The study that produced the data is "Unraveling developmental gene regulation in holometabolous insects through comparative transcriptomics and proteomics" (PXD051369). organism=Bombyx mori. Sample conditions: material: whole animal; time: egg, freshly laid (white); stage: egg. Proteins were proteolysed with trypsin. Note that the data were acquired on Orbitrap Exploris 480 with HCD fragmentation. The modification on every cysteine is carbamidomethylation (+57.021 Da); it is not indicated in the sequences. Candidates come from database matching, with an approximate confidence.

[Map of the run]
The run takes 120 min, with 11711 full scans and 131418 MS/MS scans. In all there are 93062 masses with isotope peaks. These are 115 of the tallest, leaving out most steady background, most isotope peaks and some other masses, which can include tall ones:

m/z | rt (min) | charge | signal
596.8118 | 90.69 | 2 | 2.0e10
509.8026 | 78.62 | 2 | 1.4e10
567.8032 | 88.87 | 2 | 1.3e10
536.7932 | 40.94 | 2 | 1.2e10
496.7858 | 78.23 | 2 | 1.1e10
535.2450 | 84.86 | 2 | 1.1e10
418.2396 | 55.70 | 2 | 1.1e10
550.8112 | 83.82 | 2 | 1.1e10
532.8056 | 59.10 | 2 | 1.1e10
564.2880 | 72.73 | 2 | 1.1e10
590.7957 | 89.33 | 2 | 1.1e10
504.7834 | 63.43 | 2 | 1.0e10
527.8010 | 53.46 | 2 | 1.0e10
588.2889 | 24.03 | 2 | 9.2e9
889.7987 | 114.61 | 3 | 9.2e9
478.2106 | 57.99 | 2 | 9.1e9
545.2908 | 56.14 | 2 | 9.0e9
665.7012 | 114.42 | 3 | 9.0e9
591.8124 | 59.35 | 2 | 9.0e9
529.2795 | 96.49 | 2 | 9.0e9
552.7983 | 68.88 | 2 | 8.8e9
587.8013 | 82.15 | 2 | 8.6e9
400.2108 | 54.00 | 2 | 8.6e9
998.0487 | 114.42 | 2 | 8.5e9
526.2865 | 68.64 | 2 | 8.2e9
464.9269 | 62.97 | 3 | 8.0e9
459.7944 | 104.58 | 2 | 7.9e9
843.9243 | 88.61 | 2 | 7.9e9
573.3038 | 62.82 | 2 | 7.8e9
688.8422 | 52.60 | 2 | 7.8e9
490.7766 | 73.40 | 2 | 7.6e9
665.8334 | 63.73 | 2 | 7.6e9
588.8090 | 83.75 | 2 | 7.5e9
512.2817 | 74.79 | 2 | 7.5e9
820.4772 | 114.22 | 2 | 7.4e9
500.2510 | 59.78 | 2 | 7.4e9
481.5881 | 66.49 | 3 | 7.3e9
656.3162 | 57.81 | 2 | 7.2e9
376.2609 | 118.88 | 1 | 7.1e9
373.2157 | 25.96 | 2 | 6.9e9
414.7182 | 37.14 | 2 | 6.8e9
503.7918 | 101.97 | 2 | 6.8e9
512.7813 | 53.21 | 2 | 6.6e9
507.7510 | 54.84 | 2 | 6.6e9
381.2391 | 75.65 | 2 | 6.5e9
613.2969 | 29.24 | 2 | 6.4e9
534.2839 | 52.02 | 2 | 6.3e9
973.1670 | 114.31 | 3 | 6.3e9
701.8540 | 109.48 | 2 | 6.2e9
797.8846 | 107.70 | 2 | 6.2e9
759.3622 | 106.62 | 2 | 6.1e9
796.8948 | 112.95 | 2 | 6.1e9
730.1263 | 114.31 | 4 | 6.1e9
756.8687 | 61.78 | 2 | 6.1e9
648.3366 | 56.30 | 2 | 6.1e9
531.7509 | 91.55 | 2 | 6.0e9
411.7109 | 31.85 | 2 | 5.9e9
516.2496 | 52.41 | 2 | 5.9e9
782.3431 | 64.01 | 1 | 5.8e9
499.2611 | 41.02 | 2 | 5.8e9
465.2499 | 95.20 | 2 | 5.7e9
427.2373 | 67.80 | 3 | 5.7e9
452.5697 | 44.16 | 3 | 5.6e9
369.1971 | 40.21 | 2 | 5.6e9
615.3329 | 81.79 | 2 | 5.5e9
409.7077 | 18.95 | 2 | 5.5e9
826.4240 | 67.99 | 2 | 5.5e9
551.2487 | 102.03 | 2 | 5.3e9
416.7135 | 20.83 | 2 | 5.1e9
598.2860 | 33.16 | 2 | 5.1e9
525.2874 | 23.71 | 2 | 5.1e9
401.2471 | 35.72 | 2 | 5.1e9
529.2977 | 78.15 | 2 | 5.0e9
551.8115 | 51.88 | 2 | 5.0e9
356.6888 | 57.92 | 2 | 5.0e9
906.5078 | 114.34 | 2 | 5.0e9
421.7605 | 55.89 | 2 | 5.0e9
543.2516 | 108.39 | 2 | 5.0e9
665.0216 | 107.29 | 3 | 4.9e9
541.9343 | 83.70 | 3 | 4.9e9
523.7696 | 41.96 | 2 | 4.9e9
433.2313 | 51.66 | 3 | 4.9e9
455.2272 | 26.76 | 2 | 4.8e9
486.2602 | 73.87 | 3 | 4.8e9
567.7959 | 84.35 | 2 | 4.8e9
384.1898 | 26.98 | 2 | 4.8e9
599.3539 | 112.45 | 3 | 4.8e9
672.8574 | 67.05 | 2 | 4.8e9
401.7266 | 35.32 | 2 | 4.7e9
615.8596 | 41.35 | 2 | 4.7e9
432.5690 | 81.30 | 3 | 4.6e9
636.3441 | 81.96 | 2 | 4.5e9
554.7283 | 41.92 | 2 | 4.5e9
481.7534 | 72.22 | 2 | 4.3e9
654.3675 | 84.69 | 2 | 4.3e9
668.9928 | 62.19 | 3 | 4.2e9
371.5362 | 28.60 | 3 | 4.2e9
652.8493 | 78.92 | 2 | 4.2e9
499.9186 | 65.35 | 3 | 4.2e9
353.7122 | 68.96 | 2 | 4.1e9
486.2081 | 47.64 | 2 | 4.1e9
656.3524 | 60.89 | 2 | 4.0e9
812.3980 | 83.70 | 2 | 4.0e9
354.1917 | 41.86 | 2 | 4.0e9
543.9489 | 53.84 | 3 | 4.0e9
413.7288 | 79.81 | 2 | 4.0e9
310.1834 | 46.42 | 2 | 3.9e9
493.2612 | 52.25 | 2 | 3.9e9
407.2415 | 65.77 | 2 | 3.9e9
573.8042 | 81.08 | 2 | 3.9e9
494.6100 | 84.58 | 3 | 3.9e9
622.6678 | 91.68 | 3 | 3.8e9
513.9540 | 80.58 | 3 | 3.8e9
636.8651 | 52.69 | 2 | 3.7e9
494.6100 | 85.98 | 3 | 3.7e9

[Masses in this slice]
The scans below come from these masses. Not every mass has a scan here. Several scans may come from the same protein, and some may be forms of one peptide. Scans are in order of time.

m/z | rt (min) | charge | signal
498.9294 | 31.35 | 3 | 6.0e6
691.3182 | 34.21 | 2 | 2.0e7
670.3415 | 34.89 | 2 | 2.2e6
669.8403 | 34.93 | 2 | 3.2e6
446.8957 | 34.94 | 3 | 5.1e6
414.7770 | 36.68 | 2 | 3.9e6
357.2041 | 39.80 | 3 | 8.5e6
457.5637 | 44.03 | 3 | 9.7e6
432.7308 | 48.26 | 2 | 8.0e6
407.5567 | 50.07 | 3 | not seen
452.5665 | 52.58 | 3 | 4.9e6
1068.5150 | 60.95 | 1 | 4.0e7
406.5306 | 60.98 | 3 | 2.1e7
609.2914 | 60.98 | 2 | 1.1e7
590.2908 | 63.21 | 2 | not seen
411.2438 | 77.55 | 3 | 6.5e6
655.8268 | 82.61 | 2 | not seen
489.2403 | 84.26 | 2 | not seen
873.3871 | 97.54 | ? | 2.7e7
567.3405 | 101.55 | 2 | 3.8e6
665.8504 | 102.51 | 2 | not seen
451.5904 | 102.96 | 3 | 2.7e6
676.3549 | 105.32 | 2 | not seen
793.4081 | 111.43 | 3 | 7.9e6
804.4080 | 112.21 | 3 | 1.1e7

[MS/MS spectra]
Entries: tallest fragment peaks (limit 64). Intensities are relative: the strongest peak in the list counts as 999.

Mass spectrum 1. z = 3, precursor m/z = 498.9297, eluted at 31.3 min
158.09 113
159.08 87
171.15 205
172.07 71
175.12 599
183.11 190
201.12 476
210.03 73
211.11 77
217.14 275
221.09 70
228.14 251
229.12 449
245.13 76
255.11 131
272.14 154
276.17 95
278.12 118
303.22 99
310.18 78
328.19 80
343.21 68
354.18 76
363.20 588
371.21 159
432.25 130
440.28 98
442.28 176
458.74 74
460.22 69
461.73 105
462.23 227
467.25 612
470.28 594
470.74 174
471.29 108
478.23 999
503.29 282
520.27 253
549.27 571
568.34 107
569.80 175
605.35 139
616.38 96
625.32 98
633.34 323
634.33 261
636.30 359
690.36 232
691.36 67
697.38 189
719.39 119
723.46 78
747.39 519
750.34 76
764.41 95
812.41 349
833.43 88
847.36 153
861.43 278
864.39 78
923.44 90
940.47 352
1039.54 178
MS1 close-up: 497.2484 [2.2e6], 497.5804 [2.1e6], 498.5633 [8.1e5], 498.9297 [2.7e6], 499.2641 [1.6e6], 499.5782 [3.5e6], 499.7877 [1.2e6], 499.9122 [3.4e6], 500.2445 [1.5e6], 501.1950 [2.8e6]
Assigned peaks: 158.09 (y1-NH3); 175.12 (y1); 228.14 (b3); 303.22 (y2); 310.18 (int. VEV-H2O); 328.19 (int. VEV); 440.28 (y3); 461.73 (y7-H2O++); 462.23 (y7-NH3++); 470.74 (y7++); 520.27 (y8++); 568.34 (y4); 569.80 (y9++); 625.32 (y10-H2O++); 634.33 (y10++); 697.38 (y5); 719.39 (y12++); 812.41 (y6); 923.44 (y7-NH3); 940.47 (y7); 1039.54 (y8)
Interpretation: GAVEVVQDEQHKR
Assignment confidence: 99%
Protein: CHK kinase-like domain-containing protein (A0A8R2M3F3)
Looks chimeric with: DRVVYGGNSADSTR (3+), giving 272.14 (b2); 276.17 (y2); 363.20 (y3); 371.21 (b3); 470.28 (b4); 478.23 (y4); 549.27 (y5); 633.34 (b5); 636.30 (y6); 690.36 (b6); 747.39 (b7); 750.34 (y7); 861.43 (b8); 864.39 (y9)

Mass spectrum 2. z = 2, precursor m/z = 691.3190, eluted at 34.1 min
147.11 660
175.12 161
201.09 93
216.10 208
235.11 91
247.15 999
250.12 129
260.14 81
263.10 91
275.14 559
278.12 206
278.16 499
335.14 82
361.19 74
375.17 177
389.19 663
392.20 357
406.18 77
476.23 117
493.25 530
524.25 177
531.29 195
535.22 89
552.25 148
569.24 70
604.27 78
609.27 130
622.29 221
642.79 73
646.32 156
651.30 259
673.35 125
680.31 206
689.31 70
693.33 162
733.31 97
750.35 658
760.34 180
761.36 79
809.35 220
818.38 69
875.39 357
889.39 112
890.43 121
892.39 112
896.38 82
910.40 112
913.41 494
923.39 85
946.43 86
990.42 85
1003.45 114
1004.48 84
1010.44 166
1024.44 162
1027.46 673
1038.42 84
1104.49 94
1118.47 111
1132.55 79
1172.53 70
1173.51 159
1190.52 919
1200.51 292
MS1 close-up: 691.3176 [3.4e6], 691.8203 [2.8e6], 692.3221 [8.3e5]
Assigned peaks: nothing assigned
Interpretation: not identified

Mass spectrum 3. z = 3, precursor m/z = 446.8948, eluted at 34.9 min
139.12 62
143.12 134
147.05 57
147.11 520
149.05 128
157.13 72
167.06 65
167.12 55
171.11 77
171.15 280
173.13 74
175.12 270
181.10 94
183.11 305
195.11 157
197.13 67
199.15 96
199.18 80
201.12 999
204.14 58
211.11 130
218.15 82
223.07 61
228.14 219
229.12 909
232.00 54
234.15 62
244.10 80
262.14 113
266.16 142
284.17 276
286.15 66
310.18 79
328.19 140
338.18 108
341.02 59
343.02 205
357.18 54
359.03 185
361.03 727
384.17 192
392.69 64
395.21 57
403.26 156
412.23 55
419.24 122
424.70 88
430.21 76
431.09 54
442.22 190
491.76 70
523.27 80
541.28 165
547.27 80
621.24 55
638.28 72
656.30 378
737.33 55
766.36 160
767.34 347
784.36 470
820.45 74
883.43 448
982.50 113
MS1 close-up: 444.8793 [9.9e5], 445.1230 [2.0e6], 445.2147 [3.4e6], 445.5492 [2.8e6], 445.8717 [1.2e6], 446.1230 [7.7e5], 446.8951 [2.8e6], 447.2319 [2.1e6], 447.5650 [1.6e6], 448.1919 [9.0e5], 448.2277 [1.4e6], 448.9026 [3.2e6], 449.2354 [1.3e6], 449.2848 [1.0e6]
Relative to scan 1, the neutral mass is about 156.10 Da lighter. The peaks in common include that scan's b3. Moved by the same mass: scan 1's y2 to 147.11 (y1 here), y3 to 284.17 (y2 here), y4 to 412.23 (y3 here), y5 to 541.28 (y4 here), y6 to 656.30 (y5 here).
Assigned peaks: 147.11 (y1); 228.14 (b3); 266.16 (y2-H2O); 284.17 (y2); 310.18 (int. VEV-H2O); 328.19 (int. VEV); 357.18 (b4); 384.17 (y6-NH3++); 392.69 (y6++); 395.21 (y3-NH3); 412.23 (y3); 442.22 (y7++); 491.76 (y8++); 523.27 (y4-H2O); 541.28 (y4); 547.27 (y9-H2O++); 656.30 (y5); 766.36 (y6-H2O); 767.34 (y6-NH3); 784.36 (y6); 883.43 (y7); 982.50 (y8)
Interpretation: GAVEVVQDEQHK
Assignment confidence: 99%
Protein: CHK kinase-like domain-containing protein (A0A8R2M3F3)

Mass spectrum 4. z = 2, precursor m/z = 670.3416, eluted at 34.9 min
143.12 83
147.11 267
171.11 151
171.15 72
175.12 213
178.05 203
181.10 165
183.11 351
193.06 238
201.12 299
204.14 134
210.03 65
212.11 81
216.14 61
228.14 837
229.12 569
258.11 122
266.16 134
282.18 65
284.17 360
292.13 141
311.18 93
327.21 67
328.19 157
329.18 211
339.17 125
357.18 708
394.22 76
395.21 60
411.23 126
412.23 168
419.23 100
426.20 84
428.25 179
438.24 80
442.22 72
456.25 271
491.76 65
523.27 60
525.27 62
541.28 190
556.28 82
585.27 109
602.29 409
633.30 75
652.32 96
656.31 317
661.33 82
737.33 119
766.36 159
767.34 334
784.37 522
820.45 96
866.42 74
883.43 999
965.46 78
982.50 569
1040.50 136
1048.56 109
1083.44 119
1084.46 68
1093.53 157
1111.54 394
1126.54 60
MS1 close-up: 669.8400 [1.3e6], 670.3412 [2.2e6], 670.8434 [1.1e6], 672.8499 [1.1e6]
Assigned peaks: 143.12 (int. AV-CO); 147.11 (y1); 171.11 (int. AV); 201.12 (int. VE-CO); 228.14 (b3); 229.12 (int. VE); 258.11 (int. EQ); 266.16 (y2-H2O); 284.17 (y2); 327.21 (int. VVQ); 328.19 (int. VEV); 329.18 (a4); 339.17 (b4-H2O); 357.18 (b4); 394.22 (y3-H2O); 412.23 (y3); 428.25 (a5); 438.24 (b5-H2O); 442.22 (y7++); 456.25 (b5); 491.76 (y8++); 523.27 (y4-H2O); 541.28 (y4); 556.28 (y9++); 656.31 (y5); 661.33 (precursor-NH3++); 766.36 (y6-H2O); 767.34 (y6-NH3); 784.37 (y6); 883.43 (y7); 982.50 (y8); 1093.53 (y9-H2O); 1111.54 (y9)
Interpretation: GAVEVVQDEQHK via the M+1 peak
Assignment confidence: 99%
Protein: CHK kinase-like domain-containing protein (A0A8R2M3F3)

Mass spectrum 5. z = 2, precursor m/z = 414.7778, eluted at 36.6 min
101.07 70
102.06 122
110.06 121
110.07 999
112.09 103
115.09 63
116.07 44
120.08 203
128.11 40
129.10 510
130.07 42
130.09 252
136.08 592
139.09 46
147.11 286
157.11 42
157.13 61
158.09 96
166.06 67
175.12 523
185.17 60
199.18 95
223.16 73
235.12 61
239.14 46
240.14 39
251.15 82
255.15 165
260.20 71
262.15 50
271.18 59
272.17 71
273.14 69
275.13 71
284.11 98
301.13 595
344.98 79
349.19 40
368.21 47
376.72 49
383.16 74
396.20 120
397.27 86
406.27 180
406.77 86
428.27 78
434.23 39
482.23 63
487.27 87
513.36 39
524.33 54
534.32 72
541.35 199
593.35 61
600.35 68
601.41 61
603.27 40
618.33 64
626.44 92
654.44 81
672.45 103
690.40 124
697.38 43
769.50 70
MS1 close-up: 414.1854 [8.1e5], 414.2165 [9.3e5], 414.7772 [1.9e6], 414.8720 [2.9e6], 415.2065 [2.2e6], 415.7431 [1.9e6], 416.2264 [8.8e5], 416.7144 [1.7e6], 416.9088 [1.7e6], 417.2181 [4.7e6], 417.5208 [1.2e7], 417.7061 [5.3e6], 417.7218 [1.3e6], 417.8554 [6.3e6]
Assigned peaks: 112.09 (R-NH3 immonium); 157.11 (y1-H2O); 158.09 (y1-NH3); 175.12 (y1); 271.18 (b5++); 428.27 (b4); 524.33 (b5-NH3); 541.35 (b5); 601.41 (y5); 626.44 (a6); 654.44 (b6); 672.45 (y6)
Interpretation: RATVLIR
Assignment confidence: 95%
Protein: Epidermal retinal dehydrogenase (733110, Q1HQ03)

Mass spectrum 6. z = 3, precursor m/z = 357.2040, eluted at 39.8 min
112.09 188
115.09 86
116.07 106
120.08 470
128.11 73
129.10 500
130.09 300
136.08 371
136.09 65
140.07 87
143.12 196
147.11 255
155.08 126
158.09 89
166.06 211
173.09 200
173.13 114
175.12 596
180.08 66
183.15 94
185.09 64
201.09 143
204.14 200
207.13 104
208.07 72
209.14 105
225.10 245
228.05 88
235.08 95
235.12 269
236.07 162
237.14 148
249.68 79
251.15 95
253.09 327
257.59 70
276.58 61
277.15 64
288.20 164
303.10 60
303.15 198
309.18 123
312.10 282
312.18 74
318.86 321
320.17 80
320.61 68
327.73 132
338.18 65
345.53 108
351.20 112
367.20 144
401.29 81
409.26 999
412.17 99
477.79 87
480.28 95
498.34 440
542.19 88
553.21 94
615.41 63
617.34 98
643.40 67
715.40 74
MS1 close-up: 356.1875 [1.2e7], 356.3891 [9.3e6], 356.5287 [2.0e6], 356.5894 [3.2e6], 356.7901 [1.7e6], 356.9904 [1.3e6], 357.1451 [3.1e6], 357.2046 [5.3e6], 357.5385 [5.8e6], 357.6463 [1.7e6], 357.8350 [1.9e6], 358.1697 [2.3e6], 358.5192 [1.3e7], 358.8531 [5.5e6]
Assigned peaks: 112.09 (R-NH3 immonium); 136.08 (Y immonium); 158.09 (y1-NH3); 175.12 (y1); 225.10 (a2); 235.08 (b2-H2O); 249.68 (y4++); 253.09 (b2); 288.20 (y2); 318.86 (y7+++); 327.73 (y5++); 351.20 (precursor-H2O+++); 401.29 (y3); 409.26 (y6++); 477.79 (y7++); 498.34 (y4)
Interpretation: DHYRPLLR
Assignment confidence: 99%
Protein: CHK kinase-like domain-containing protein (A0A8R2M3F3)

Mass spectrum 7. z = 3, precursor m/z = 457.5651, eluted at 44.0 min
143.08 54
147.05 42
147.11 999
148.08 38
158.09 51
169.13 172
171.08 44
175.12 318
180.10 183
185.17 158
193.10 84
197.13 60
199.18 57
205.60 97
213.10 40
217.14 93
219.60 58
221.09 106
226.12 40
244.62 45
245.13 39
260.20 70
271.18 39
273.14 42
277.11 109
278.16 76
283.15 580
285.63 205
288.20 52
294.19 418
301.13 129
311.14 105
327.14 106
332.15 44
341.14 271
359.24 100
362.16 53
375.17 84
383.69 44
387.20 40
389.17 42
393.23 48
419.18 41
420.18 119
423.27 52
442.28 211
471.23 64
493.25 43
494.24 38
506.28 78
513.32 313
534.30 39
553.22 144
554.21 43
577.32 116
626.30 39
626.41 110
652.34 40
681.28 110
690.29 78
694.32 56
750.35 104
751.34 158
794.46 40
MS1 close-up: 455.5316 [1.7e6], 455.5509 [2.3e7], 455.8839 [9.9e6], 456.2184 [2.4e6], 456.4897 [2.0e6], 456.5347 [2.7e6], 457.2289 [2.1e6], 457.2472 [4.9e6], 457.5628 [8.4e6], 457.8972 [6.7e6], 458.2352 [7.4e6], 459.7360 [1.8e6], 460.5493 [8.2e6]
Assigned peaks: 158.09 (y1-NH3); 175.12 (y1); 219.60 (b3++); 245.13 (y4-NH3++); 271.18 (y2-NH3); 273.14 (a2); 277.11 (b4++); 288.20 (y2); 301.13 (b2); 341.14 (b5++); 359.24 (y3); 389.17 (b6-NH3++); 420.18 (b3-H2O); 442.28 (y4-CH4SO); 494.24 (int. HDQL); 506.28 (y4); 513.32 (y5-CH4SO); 553.22 (b4); 577.32 (y5); 626.41 (y6-CH4SO); 681.28 (b5)
Interpretation: HYHDQLAM[+15.9949]ALR
Assignment confidence: 90%
Protein: CHK kinase-like domain-containing protein (A0A8R2M3F3)

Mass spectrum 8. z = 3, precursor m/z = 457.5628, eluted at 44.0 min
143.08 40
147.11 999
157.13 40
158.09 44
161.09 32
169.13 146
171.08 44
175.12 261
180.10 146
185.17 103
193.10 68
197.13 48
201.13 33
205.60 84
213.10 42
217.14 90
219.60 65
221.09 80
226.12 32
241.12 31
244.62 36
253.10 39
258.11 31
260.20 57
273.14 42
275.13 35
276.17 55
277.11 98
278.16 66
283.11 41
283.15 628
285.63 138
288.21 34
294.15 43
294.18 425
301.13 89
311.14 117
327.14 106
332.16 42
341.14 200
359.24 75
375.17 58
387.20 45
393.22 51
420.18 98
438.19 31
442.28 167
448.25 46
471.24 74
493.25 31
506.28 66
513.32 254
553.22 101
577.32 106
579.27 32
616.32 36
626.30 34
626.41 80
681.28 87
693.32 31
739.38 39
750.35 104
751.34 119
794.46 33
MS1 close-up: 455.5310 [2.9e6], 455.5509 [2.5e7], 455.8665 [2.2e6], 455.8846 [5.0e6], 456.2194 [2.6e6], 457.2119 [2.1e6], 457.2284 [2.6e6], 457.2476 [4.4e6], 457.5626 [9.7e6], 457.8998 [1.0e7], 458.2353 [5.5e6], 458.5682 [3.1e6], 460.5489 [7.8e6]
Same precursor as scan 7 and at about the same time. The peaks in common include scan 7's b4++, b5, b5++, y1, y2, y3, y4 and y5.
Assigned peaks: 158.09 (y1-NH3); 175.12 (y1); 219.60 (b3++); 273.14 (a2); 277.11 (b4++); 288.21 (y2); 301.13 (b2); 341.14 (b5++); 359.24 (y3); 420.18 (b3-H2O); 438.19 (b3); 442.28 (y4-CH4SO); 506.28 (y4); 513.32 (y5-CH4SO); 553.22 (b4); 577.32 (y5); 626.41 (y6-CH4SO); 681.28 (b5)
Interpretation: HYHDQLAM[+15.9949]ALR
Assignment confidence: 99%
Protein: CHK kinase-like domain-containing protein (A0A8R2M3F3)

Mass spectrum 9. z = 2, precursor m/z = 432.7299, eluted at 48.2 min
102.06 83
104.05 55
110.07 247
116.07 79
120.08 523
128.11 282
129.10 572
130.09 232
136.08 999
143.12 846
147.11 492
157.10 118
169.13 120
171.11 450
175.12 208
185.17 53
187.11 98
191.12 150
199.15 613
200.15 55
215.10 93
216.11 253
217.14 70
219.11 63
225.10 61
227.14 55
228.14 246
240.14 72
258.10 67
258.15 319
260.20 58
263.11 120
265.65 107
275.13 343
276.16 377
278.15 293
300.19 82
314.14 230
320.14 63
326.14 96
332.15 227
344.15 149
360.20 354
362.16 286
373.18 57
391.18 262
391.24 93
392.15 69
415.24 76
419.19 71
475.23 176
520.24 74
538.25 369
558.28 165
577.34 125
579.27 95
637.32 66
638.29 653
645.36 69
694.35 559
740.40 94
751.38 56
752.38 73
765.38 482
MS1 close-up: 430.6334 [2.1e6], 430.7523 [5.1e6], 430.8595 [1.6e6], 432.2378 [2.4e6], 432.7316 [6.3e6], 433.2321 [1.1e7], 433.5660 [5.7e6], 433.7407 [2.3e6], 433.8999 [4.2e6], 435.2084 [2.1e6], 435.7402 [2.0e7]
Assigned peaks: 102.06 (E immonium); 120.08 (F immonium); 129.10 (y1-H2O); 130.09 (y1-NH3); 143.12 (a2); 147.11 (y1); 171.11 (b2); 228.14 (b3); 258.15 (y2-H2O); 276.16 (y2); 373.18 (y3-H2O); 391.18 (y3); 392.15 (int. FDE); 520.24 (y4-H2O); 538.25 (y4); 637.32 (y5); 694.35 (y6); 765.38 (y7)
Interpretation: VAGVFDEK
Assignment confidence: 99%
Protein: SUMO-activating enzyme subunit (A0A8R1WL23)

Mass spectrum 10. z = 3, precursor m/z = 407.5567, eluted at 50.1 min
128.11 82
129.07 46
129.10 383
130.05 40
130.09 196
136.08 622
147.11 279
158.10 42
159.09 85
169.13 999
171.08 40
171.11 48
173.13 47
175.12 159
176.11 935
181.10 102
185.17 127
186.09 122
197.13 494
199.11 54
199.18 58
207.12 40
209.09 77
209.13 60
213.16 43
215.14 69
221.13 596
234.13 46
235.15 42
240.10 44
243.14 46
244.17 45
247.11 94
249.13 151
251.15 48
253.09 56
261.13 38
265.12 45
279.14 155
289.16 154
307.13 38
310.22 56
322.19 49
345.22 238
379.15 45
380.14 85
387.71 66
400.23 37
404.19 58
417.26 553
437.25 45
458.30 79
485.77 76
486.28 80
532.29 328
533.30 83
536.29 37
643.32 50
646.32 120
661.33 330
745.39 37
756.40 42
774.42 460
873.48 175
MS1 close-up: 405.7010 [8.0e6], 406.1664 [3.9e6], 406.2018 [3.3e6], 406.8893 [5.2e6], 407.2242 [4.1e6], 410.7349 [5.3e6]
Assigned peaks: nothing assigned
Interpretation: no reliable match

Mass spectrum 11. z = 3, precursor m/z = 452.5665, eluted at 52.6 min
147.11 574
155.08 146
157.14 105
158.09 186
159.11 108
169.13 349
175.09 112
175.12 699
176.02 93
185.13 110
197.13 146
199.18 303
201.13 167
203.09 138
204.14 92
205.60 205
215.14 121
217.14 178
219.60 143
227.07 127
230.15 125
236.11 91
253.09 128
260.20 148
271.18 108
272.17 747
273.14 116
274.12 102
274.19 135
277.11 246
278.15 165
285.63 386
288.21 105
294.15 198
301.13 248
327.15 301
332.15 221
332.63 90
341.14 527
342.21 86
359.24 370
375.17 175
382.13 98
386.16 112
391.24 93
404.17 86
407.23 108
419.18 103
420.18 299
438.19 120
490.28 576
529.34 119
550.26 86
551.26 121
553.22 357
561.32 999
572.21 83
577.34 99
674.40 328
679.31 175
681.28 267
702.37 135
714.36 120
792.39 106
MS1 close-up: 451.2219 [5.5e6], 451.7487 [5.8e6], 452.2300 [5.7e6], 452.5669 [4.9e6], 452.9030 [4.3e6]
Assigned peaks: 157.14 (int. LA-CO); 158.09 (y1-NH3); 175.09 (int. AM-CO); 175.12 (y1); 185.13 (int. LA); 203.09 (int. AM); 219.60 (b3++); 253.09 (int. HD); 271.18 (y2-NH3); 273.14 (a2); 274.12 (int. AMA); 277.11 (b4++); 288.21 (y2); 301.13 (b2); 332.63 (b5-NH3++); 341.14 (b5++); 342.21 (y3-NH3); 359.24 (y3); 420.18 (b3-H2O); 438.19 (b3); 490.28 (y4); 553.22 (b4); 561.32 (y5); 674.40 (y6); 681.28 (b5)
Interpretation: HYHDQLAMALR via the M+1 peak
Assignment confidence: 99%
Protein: CHK kinase-like domain-containing protein (A0A8R2M3F3)

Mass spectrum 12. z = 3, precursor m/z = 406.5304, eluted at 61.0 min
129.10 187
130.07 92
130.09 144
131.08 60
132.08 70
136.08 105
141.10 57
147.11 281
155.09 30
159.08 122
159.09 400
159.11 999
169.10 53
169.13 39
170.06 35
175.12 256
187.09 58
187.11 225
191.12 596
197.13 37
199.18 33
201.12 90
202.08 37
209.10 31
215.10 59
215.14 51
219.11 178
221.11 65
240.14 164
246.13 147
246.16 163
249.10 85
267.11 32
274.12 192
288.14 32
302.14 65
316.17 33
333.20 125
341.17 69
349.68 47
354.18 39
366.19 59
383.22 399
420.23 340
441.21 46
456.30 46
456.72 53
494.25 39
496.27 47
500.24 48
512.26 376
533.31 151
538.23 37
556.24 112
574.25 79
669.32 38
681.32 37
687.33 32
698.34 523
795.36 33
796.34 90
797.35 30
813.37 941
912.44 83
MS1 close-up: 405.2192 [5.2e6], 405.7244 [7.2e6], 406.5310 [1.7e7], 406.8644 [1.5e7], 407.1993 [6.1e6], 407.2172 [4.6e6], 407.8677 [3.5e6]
Assigned peaks: 131.08 (int. AS-CO); 159.08 (int. AS); 159.09 (W immonium); 159.11 (int. SV-CO); 169.10 (int. SV-H2O); 175.12 (y1); 187.11 (int. SV); 191.12 (a2); 209.10 (int. HA); 215.10 (int. VD); 219.11 (b2); 246.16 (y2); 249.10 (int. EH-H2O); 267.11 (int. EH); 288.14 (b3-H2O); 302.14 (int. SVD); 341.17 (y5-NH3++); 349.68 (y5++); 366.19 (y3-NH3); 383.22 (y3); 456.72 (y7++); 494.25 (y4-H2O); 500.24 (y8++); 512.26 (y4); 681.32 (y5-NH3); 698.34 (y5); 795.36 (y6-H2O); 796.34 (y6-NH3); 813.37 (y6); 912.44 (y7)
Interpretation: FASVDWEHAR
Assignment confidence: 99%
Protein: CHK kinase-like domain-containing protein (A0A8R2M3F3)
Looks chimeric with: EKNSDLISWK (3+), giving 147.11 (y1); 333.20 (y2); 420.23 (y3); 533.31 (y4); 574.25 (b5); 687.33 (b6)

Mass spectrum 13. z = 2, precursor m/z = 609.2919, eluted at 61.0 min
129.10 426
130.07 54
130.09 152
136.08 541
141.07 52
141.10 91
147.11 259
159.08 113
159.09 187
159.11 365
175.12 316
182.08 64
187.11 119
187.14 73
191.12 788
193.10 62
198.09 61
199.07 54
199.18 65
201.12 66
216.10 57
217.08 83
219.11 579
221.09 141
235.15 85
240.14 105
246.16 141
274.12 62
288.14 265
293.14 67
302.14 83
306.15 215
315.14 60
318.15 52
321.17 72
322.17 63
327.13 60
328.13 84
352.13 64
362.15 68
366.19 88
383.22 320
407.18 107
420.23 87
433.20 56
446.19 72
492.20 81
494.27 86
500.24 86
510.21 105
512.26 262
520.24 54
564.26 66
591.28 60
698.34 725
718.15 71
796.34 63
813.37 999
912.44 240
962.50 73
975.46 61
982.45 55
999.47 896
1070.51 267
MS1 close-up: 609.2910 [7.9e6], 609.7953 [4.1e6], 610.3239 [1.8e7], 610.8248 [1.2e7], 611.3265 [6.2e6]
The same neutral mass as scan 12, in a different charge state and at about the same time. Shared peaks include scan 12's y1, y2, y3, y4, y5, y6, y7 and y8++.
Assigned peaks: 141.07 (int. AS-H2O); 159.08 (int. AS); 159.09 (W immonium); 159.11 (int. SV-CO); 175.12 (y1); 187.11 (int. SV); 191.12 (a2); 219.11 (b2); 246.16 (y2); 288.14 (b3-H2O); 306.15 (b3); 366.19 (y3-NH3); 383.22 (y3); 500.24 (y8++); 512.26 (y4); 698.34 (y5); 796.34 (y6-NH3); 813.37 (y6); 912.44 (y7); 982.45 (y8-NH3); 999.47 (y8); 1070.51 (y9)
Interpretation: FASVDWEHAR
Assignment confidence: 99%
Protein: CHK kinase-like domain-containing protein (A0A8R2M3F3)

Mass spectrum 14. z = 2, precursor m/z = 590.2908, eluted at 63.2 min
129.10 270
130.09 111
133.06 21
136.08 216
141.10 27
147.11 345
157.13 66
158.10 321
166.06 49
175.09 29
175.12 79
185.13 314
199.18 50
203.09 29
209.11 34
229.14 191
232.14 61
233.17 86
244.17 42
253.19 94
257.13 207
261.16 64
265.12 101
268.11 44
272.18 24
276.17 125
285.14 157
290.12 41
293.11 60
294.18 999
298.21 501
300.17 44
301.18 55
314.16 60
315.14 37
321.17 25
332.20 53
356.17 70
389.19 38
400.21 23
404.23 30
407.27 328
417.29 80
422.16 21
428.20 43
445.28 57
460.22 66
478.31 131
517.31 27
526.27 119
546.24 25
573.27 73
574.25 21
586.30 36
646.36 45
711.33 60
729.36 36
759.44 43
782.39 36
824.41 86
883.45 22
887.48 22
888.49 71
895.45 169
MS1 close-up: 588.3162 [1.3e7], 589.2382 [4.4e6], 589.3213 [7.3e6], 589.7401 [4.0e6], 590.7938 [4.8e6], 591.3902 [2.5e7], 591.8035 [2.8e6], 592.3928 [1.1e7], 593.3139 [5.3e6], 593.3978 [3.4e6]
Assigned peaks: 175.12 (y1); 285.14 (b2); 356.17 (b3); 711.33 (y6); 824.41 (y7); 895.45 (y8)
Interpretation: FHALSFACAR
Assignment confidence: 90%
Protein: CHK kinase-like domain-containing protein (A0A8R2M3F3)

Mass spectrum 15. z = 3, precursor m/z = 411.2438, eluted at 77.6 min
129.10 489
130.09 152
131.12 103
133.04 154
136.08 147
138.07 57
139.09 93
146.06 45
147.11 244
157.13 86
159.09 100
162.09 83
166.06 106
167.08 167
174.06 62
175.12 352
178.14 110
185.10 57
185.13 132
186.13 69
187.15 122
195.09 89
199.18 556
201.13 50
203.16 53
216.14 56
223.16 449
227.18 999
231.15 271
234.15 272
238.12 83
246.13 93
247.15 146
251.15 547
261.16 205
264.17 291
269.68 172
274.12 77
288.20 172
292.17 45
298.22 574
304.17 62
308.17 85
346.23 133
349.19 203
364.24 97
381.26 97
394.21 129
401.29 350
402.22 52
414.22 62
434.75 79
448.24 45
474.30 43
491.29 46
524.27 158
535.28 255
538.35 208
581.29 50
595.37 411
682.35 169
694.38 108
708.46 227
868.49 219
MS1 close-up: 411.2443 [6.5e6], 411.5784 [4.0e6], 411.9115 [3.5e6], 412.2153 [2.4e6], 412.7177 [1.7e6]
Assigned peaks: 133.04 (C(cam) immonium); 175.12 (y1); 223.16 (a2); 251.15 (b2); 269.68 (y4++); 288.20 (y2); 308.17 (int. LGH); 346.23 (b3-H2O); 364.24 (b3); 401.29 (y3); 434.75 (y7++); 491.29 (y8++); 524.27 (b4); 538.35 (y4); 595.37 (y5); 694.38 (b6); 708.46 (y6); 868.49 (y7)
Interpretation: HLLCLGHLLR
Assignment confidence: 99%
Protein: Epidermal retinal dehydrogenase (733110, Q1HQ03)

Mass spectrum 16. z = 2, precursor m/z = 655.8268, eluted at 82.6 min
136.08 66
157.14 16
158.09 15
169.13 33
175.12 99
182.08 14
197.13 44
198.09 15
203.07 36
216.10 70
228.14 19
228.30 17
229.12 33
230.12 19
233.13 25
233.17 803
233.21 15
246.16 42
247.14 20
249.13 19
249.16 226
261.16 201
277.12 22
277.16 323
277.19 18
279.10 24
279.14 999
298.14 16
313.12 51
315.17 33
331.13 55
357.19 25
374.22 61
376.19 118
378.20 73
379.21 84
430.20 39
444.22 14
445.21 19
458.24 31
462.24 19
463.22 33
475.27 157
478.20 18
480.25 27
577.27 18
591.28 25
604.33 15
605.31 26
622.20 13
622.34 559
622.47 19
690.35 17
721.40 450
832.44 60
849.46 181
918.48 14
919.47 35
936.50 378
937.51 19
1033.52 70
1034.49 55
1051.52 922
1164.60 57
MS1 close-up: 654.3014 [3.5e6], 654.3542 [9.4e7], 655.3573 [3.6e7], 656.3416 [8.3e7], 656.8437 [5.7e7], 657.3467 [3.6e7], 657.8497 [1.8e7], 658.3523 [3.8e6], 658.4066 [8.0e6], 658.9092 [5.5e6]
Assigned peaks: nothing assigned
Interpretation: not identified
A peptide near this m/z would explain some peaks: FLDSQVFTQAR (2+), giving 175.12 (y1); 246.16 (y2); 261.16 (b2); 374.22 (y3); 376.19 (b3); 475.27 (y4); 591.28 (b5); 622.34 (y5); 690.35 (b6); 721.40 (y6); 849.46 (y7); 936.50 (y8); 1051.52 (y9); 1164.60 (y10)

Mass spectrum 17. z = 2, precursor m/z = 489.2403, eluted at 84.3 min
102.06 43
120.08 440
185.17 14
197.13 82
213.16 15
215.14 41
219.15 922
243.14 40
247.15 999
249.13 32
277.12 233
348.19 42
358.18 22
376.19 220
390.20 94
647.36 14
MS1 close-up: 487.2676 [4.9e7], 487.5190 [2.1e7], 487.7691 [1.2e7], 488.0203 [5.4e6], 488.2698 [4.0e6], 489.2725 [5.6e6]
Assigned peaks: nothing assigned
Interpretation: not identified

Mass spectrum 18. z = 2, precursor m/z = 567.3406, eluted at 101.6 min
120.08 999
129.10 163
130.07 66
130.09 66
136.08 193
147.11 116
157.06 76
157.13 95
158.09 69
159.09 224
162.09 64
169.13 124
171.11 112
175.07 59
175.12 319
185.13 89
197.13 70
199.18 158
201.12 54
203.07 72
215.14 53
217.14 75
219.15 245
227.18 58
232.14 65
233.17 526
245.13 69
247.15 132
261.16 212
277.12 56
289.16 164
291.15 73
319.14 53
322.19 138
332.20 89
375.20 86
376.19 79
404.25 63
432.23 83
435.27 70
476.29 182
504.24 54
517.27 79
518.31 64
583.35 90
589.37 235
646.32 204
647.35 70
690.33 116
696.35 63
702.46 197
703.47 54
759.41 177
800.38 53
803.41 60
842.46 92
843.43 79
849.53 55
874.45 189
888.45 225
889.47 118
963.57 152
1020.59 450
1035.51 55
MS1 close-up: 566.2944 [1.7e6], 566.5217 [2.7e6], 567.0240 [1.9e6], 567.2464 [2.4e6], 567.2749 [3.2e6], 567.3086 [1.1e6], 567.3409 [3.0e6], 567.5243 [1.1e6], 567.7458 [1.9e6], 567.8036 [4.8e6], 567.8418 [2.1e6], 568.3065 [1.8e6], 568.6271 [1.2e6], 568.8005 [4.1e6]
Assigned peaks: 120.08 (F immonium); 158.09 (y1-NH3); 171.11 (b2); 175.12 (y1); 319.14 (int. GGGF); 432.23 (b5); 476.29 (y4); 589.37 (y5); 702.46 (y6); 849.53 (y7); 963.57 (y9); 1020.59 (y10)
Interpretation: IGGGFLISTLR
Assignment confidence: 99%
Protein: Ubiquitin conjugation factor E4 A (A0A8R2QUK8)
Looks chimeric with: VFEIEIDGGR (2+), giving 232.14 (y2); 247.15 (b2); 289.16 (y3); 376.19 (b3); 517.27 (y5); 646.32 (y6); 759.41 (y7); 888.45 (y8); 1035.51 (y9)

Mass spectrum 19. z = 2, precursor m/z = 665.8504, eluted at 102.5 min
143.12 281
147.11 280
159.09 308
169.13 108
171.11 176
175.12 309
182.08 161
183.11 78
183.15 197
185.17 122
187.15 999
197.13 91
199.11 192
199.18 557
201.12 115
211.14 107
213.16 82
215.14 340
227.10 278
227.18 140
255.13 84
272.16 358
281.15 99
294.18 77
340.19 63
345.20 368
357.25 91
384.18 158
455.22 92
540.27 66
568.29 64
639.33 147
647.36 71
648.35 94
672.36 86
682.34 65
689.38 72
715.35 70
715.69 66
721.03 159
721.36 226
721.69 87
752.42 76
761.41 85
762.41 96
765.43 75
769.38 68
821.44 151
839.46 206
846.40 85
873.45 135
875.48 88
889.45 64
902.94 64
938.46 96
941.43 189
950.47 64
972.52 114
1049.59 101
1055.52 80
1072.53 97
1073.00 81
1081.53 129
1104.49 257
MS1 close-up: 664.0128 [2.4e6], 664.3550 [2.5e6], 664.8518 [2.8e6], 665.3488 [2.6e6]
Assigned peaks: nothing assigned
Interpretation: no reliable match

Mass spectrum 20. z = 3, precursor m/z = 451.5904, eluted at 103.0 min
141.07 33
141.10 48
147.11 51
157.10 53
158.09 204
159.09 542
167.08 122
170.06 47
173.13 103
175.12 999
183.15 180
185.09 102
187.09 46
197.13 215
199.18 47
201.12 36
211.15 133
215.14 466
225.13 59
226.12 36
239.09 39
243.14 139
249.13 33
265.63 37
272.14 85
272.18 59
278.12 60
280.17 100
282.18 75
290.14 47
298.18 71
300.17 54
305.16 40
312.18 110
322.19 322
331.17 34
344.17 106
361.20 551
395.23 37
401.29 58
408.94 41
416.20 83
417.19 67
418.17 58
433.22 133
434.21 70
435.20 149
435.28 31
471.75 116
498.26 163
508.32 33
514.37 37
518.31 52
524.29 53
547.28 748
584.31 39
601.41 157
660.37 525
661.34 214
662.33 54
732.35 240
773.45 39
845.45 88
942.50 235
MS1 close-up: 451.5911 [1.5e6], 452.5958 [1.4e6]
Assigned peaks: 158.09 (y1-NH3); 159.09 (W immonium); 175.12 (y1); 183.15 (a2); 211.15 (b2); 280.17 (b3-H2O); 282.18 (int. PLA); 298.18 (b3); 312.18 (y2); 331.17 (y4++); 395.23 (int. PSLP); 471.75 (y7++); 498.26 (y3); 508.32 (b5); 732.35 (y5); 845.45 (y6); 942.50 (y7)
Interpretation: LPSLPLAYWHR
Assignment confidence: 99%
Protein: Glycosyltransferase family 92 protein (A0A8R2M1N8)

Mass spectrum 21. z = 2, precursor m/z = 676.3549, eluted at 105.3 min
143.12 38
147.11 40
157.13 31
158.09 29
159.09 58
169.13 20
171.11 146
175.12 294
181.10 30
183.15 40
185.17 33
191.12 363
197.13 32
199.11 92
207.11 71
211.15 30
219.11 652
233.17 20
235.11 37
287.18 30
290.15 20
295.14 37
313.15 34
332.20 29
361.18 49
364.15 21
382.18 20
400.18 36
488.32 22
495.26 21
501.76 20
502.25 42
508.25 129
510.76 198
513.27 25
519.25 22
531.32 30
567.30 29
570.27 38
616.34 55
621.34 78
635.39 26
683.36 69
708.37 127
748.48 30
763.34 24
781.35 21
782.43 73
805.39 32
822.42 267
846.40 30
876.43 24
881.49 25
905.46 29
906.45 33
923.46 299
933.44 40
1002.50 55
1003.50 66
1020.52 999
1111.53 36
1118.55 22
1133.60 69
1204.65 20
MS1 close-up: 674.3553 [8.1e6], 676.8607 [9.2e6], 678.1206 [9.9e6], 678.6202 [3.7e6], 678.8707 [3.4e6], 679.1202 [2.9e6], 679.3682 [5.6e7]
Assigned peaks: 158.09 (y1-NH3); 171.11 (int. PT-CO); 175.12 (y1); 181.10 (int. PT-H2O); 183.15 (int. LP-CO); 191.12 (a2); 199.11 (int. PT); 211.15 (int. LP); 219.11 (b2); 290.15 (y2); 295.14 (int. PTN-H2O); 313.15 (int. PTN); 332.20 (b3); 361.18 (y3); 400.18 (int. PTNS); 501.76 (y9-H2O++); 502.25 (y9-NH3++); 508.25 (y4); 510.76 (y9++); 513.27 (int. PTNSL); 567.30 (y10++); 621.34 (y5); 708.37 (y6); 805.39 (y7-NH3); 822.42 (y7); 905.46 (y8-H2O); 923.46 (y8); 1002.50 (y9-H2O); 1003.50 (y9-NH3); 1020.52 (y9); 1133.60 (y10); 1204.65 (y11)
Interpretation: FALPTNSLFADR
Assignment confidence: 99%
Protein: CHK kinase-like domain-containing protein (A0A8R2M3F3)

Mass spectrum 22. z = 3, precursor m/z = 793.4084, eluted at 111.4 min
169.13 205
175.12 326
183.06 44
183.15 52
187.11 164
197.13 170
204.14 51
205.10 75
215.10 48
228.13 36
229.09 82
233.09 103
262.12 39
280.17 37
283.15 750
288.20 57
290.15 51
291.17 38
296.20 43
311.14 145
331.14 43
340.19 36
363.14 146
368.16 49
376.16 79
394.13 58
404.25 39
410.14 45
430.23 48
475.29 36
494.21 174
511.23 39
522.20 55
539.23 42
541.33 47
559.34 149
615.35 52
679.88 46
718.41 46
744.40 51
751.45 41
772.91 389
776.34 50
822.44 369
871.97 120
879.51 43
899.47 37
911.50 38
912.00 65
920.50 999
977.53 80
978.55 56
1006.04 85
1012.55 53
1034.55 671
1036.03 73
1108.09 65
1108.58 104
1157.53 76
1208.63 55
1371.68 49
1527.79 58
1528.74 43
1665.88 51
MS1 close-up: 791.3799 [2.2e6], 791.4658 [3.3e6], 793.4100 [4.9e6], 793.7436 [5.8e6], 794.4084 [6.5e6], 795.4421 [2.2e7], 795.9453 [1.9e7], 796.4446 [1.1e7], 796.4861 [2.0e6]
Assigned peaks: 169.13 (int. PV-CO); 175.12 (y1); 197.13 (int. PV); 205.10 (int. FG); 229.09 (int. GGN); 262.12 (int. FGG); 280.17 (y4++); 283.15 (a2); 290.15 (y2); 296.20 (int. PVV); 311.14 (b2); 368.16 (b3); 376.16 (int. FGGN); 511.23 (a5); 522.20 (b5-NH3); 539.23 (b5); 541.33 (y4-H2O); 559.34 (y4); 615.35 (y10++); 679.88 (y11++); 744.40 (y12++); 772.91 (y13++); 822.44 (y14++); 871.97 (y15++); 899.47 (y7-NH3); 911.50 (y16-H2O++); 912.00 (y16-NH3++); 920.50 (y16++); 977.53 (y17++); 1006.04 (y18++); 1012.55 (y8-NH3); 1034.55 (y19++); 1036.03 (b19-H2O++); 1108.09 (y20++); 1108.58 (y20++ isotope); 1527.79 (y13-NH3)
Interpretation: YFGGNPVVGEETVLLEDLRDR
Assignment confidence: 99%
Protein: CHK kinase-like domain-containing protein (A0A8R2M3F3)

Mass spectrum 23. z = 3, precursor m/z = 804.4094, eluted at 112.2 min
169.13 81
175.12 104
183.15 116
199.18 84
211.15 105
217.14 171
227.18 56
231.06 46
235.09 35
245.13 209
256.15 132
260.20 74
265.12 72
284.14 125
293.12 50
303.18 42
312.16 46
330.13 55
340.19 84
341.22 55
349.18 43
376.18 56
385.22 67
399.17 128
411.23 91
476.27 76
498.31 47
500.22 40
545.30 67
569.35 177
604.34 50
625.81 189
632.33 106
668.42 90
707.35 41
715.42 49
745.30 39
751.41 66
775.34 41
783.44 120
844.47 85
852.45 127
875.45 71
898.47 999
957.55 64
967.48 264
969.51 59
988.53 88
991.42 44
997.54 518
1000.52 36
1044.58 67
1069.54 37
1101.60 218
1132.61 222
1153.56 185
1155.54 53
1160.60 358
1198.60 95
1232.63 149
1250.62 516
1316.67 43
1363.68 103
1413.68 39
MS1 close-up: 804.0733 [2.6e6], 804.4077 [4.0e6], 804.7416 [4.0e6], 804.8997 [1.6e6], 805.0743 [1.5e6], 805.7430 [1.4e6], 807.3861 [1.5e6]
Assigned peaks: 231.06 (int. DD); 256.15 (int. PW-CO); 260.20 (y2); 284.14 (int. PW); 330.13 (int. VDD); 385.22 (b3); 399.17 (int. PWD); 476.27 (y4); 498.31 (b4); 500.22 (int. PWDT); 569.35 (b5); 604.34 (y5); 625.81 (y10++); 668.42 (b6); 707.35 (y11++); 751.41 (y6); 775.34 (int. PWDTFQ); 783.44 (b7); 852.45 (y7); 898.47 (b8); 967.48 (y8); 997.54 (b9); 1132.61 (a10); 1153.56 (y9); 1160.60 (b10); 1250.62 (y10); 1413.68 (y11)
Interpretation: RLDIAVDDVYPWDTFQSELK via the M+1 peak
Assignment confidence: 99%
Protein: CHK kinase-like domain-containing protein (A0A8R2M3F3)

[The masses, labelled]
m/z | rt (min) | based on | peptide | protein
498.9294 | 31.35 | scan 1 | GAVEVVQDEQHKR | CHK kinase-like domain-containing protein (A0A8R2M3F3)
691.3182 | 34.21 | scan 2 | unknown | -
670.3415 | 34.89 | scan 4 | GAVEVVQDEQHK via the M+1 peak | CHK kinase-like domain-containing protein (A0A8R2M3F3)
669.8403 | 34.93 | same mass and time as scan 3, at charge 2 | GAVEVVQDEQHK | CHK kinase-like domain-containing protein (A0A8R2M3F3)
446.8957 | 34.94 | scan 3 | GAVEVVQDEQHK | CHK kinase-like domain-containing protein (A0A8R2M3F3)
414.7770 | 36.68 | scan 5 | RATVLIR | Epidermal retinal dehydrogenase (Q1HQ03)
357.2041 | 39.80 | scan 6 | DHYRPLLR | CHK kinase-like domain-containing protein (A0A8R2M3F3)
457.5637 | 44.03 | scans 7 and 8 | HYHDQLAM[+15.9949]ALR | CHK kinase-like domain-containing protein (A0A8R2M3F3)
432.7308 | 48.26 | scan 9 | VAGVFDEK | SUMO-activating enzyme subunit (A0A8R1WL23)
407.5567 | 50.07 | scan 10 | unknown | -
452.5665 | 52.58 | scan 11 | HYHDQLAMALR via the M+1 peak | CHK kinase-like domain-containing protein (A0A8R2M3F3)
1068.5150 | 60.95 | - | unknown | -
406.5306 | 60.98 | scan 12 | FASVDWEHAR | CHK kinase-like domain-containing protein (A0A8R2M3F3)
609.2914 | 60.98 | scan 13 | FASVDWEHAR | CHK kinase-like domain-containing protein (A0A8R2M3F3)
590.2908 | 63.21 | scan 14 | FHALSFACAR | CHK kinase-like domain-containing protein (A0A8R2M3F3)
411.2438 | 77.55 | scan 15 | HLLCLGHLLR | Epidermal retinal dehydrogenase (Q1HQ03)
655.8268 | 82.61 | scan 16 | unknown | -
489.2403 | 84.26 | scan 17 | unknown | -
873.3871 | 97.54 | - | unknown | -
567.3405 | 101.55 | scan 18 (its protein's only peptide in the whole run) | IGGGFLISTLR | Ubiquitin conjugation factor E4 A (A0A8R2QUK8) (rests on one peptide)
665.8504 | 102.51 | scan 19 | unknown | -
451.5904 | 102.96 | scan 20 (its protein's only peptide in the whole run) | LPSLPLAYWHR | Glycosyltransferase family 92 protein (A0A8R2M1N8) (rests on one peptide)
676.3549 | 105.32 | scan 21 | FALPTNSLFADR | CHK kinase-like domain-containing protein (A0A8R2M3F3)
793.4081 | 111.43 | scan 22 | YFGGNPVVGEETVLLEDLRDR | CHK kinase-like domain-containing protein (A0A8R2M3F3)
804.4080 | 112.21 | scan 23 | RLDIAVDDVYPWDTFQSELK via the M+1 peak | CHK kinase-like domain-containing protein (A0A8R2M3F3)

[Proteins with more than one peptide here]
- Scans 1, 3, 4, 6, 7, 8, 11, 12, 13, 14, 21, 22 and 23: 9 peptides of CHK kinase-like domain-containing protein (A0A8R2M3F3). These scans cover residues 102-122, 130-139, 148-157, 192-204, 307-345 and 379-390 of its 404 residues.
- Scans 5 and 15: 2 peptides of Epidermal retinal dehydrogenase (733110, Q1HQ03). These scans cover residues 294-303 and 308-314 of its 324 residues.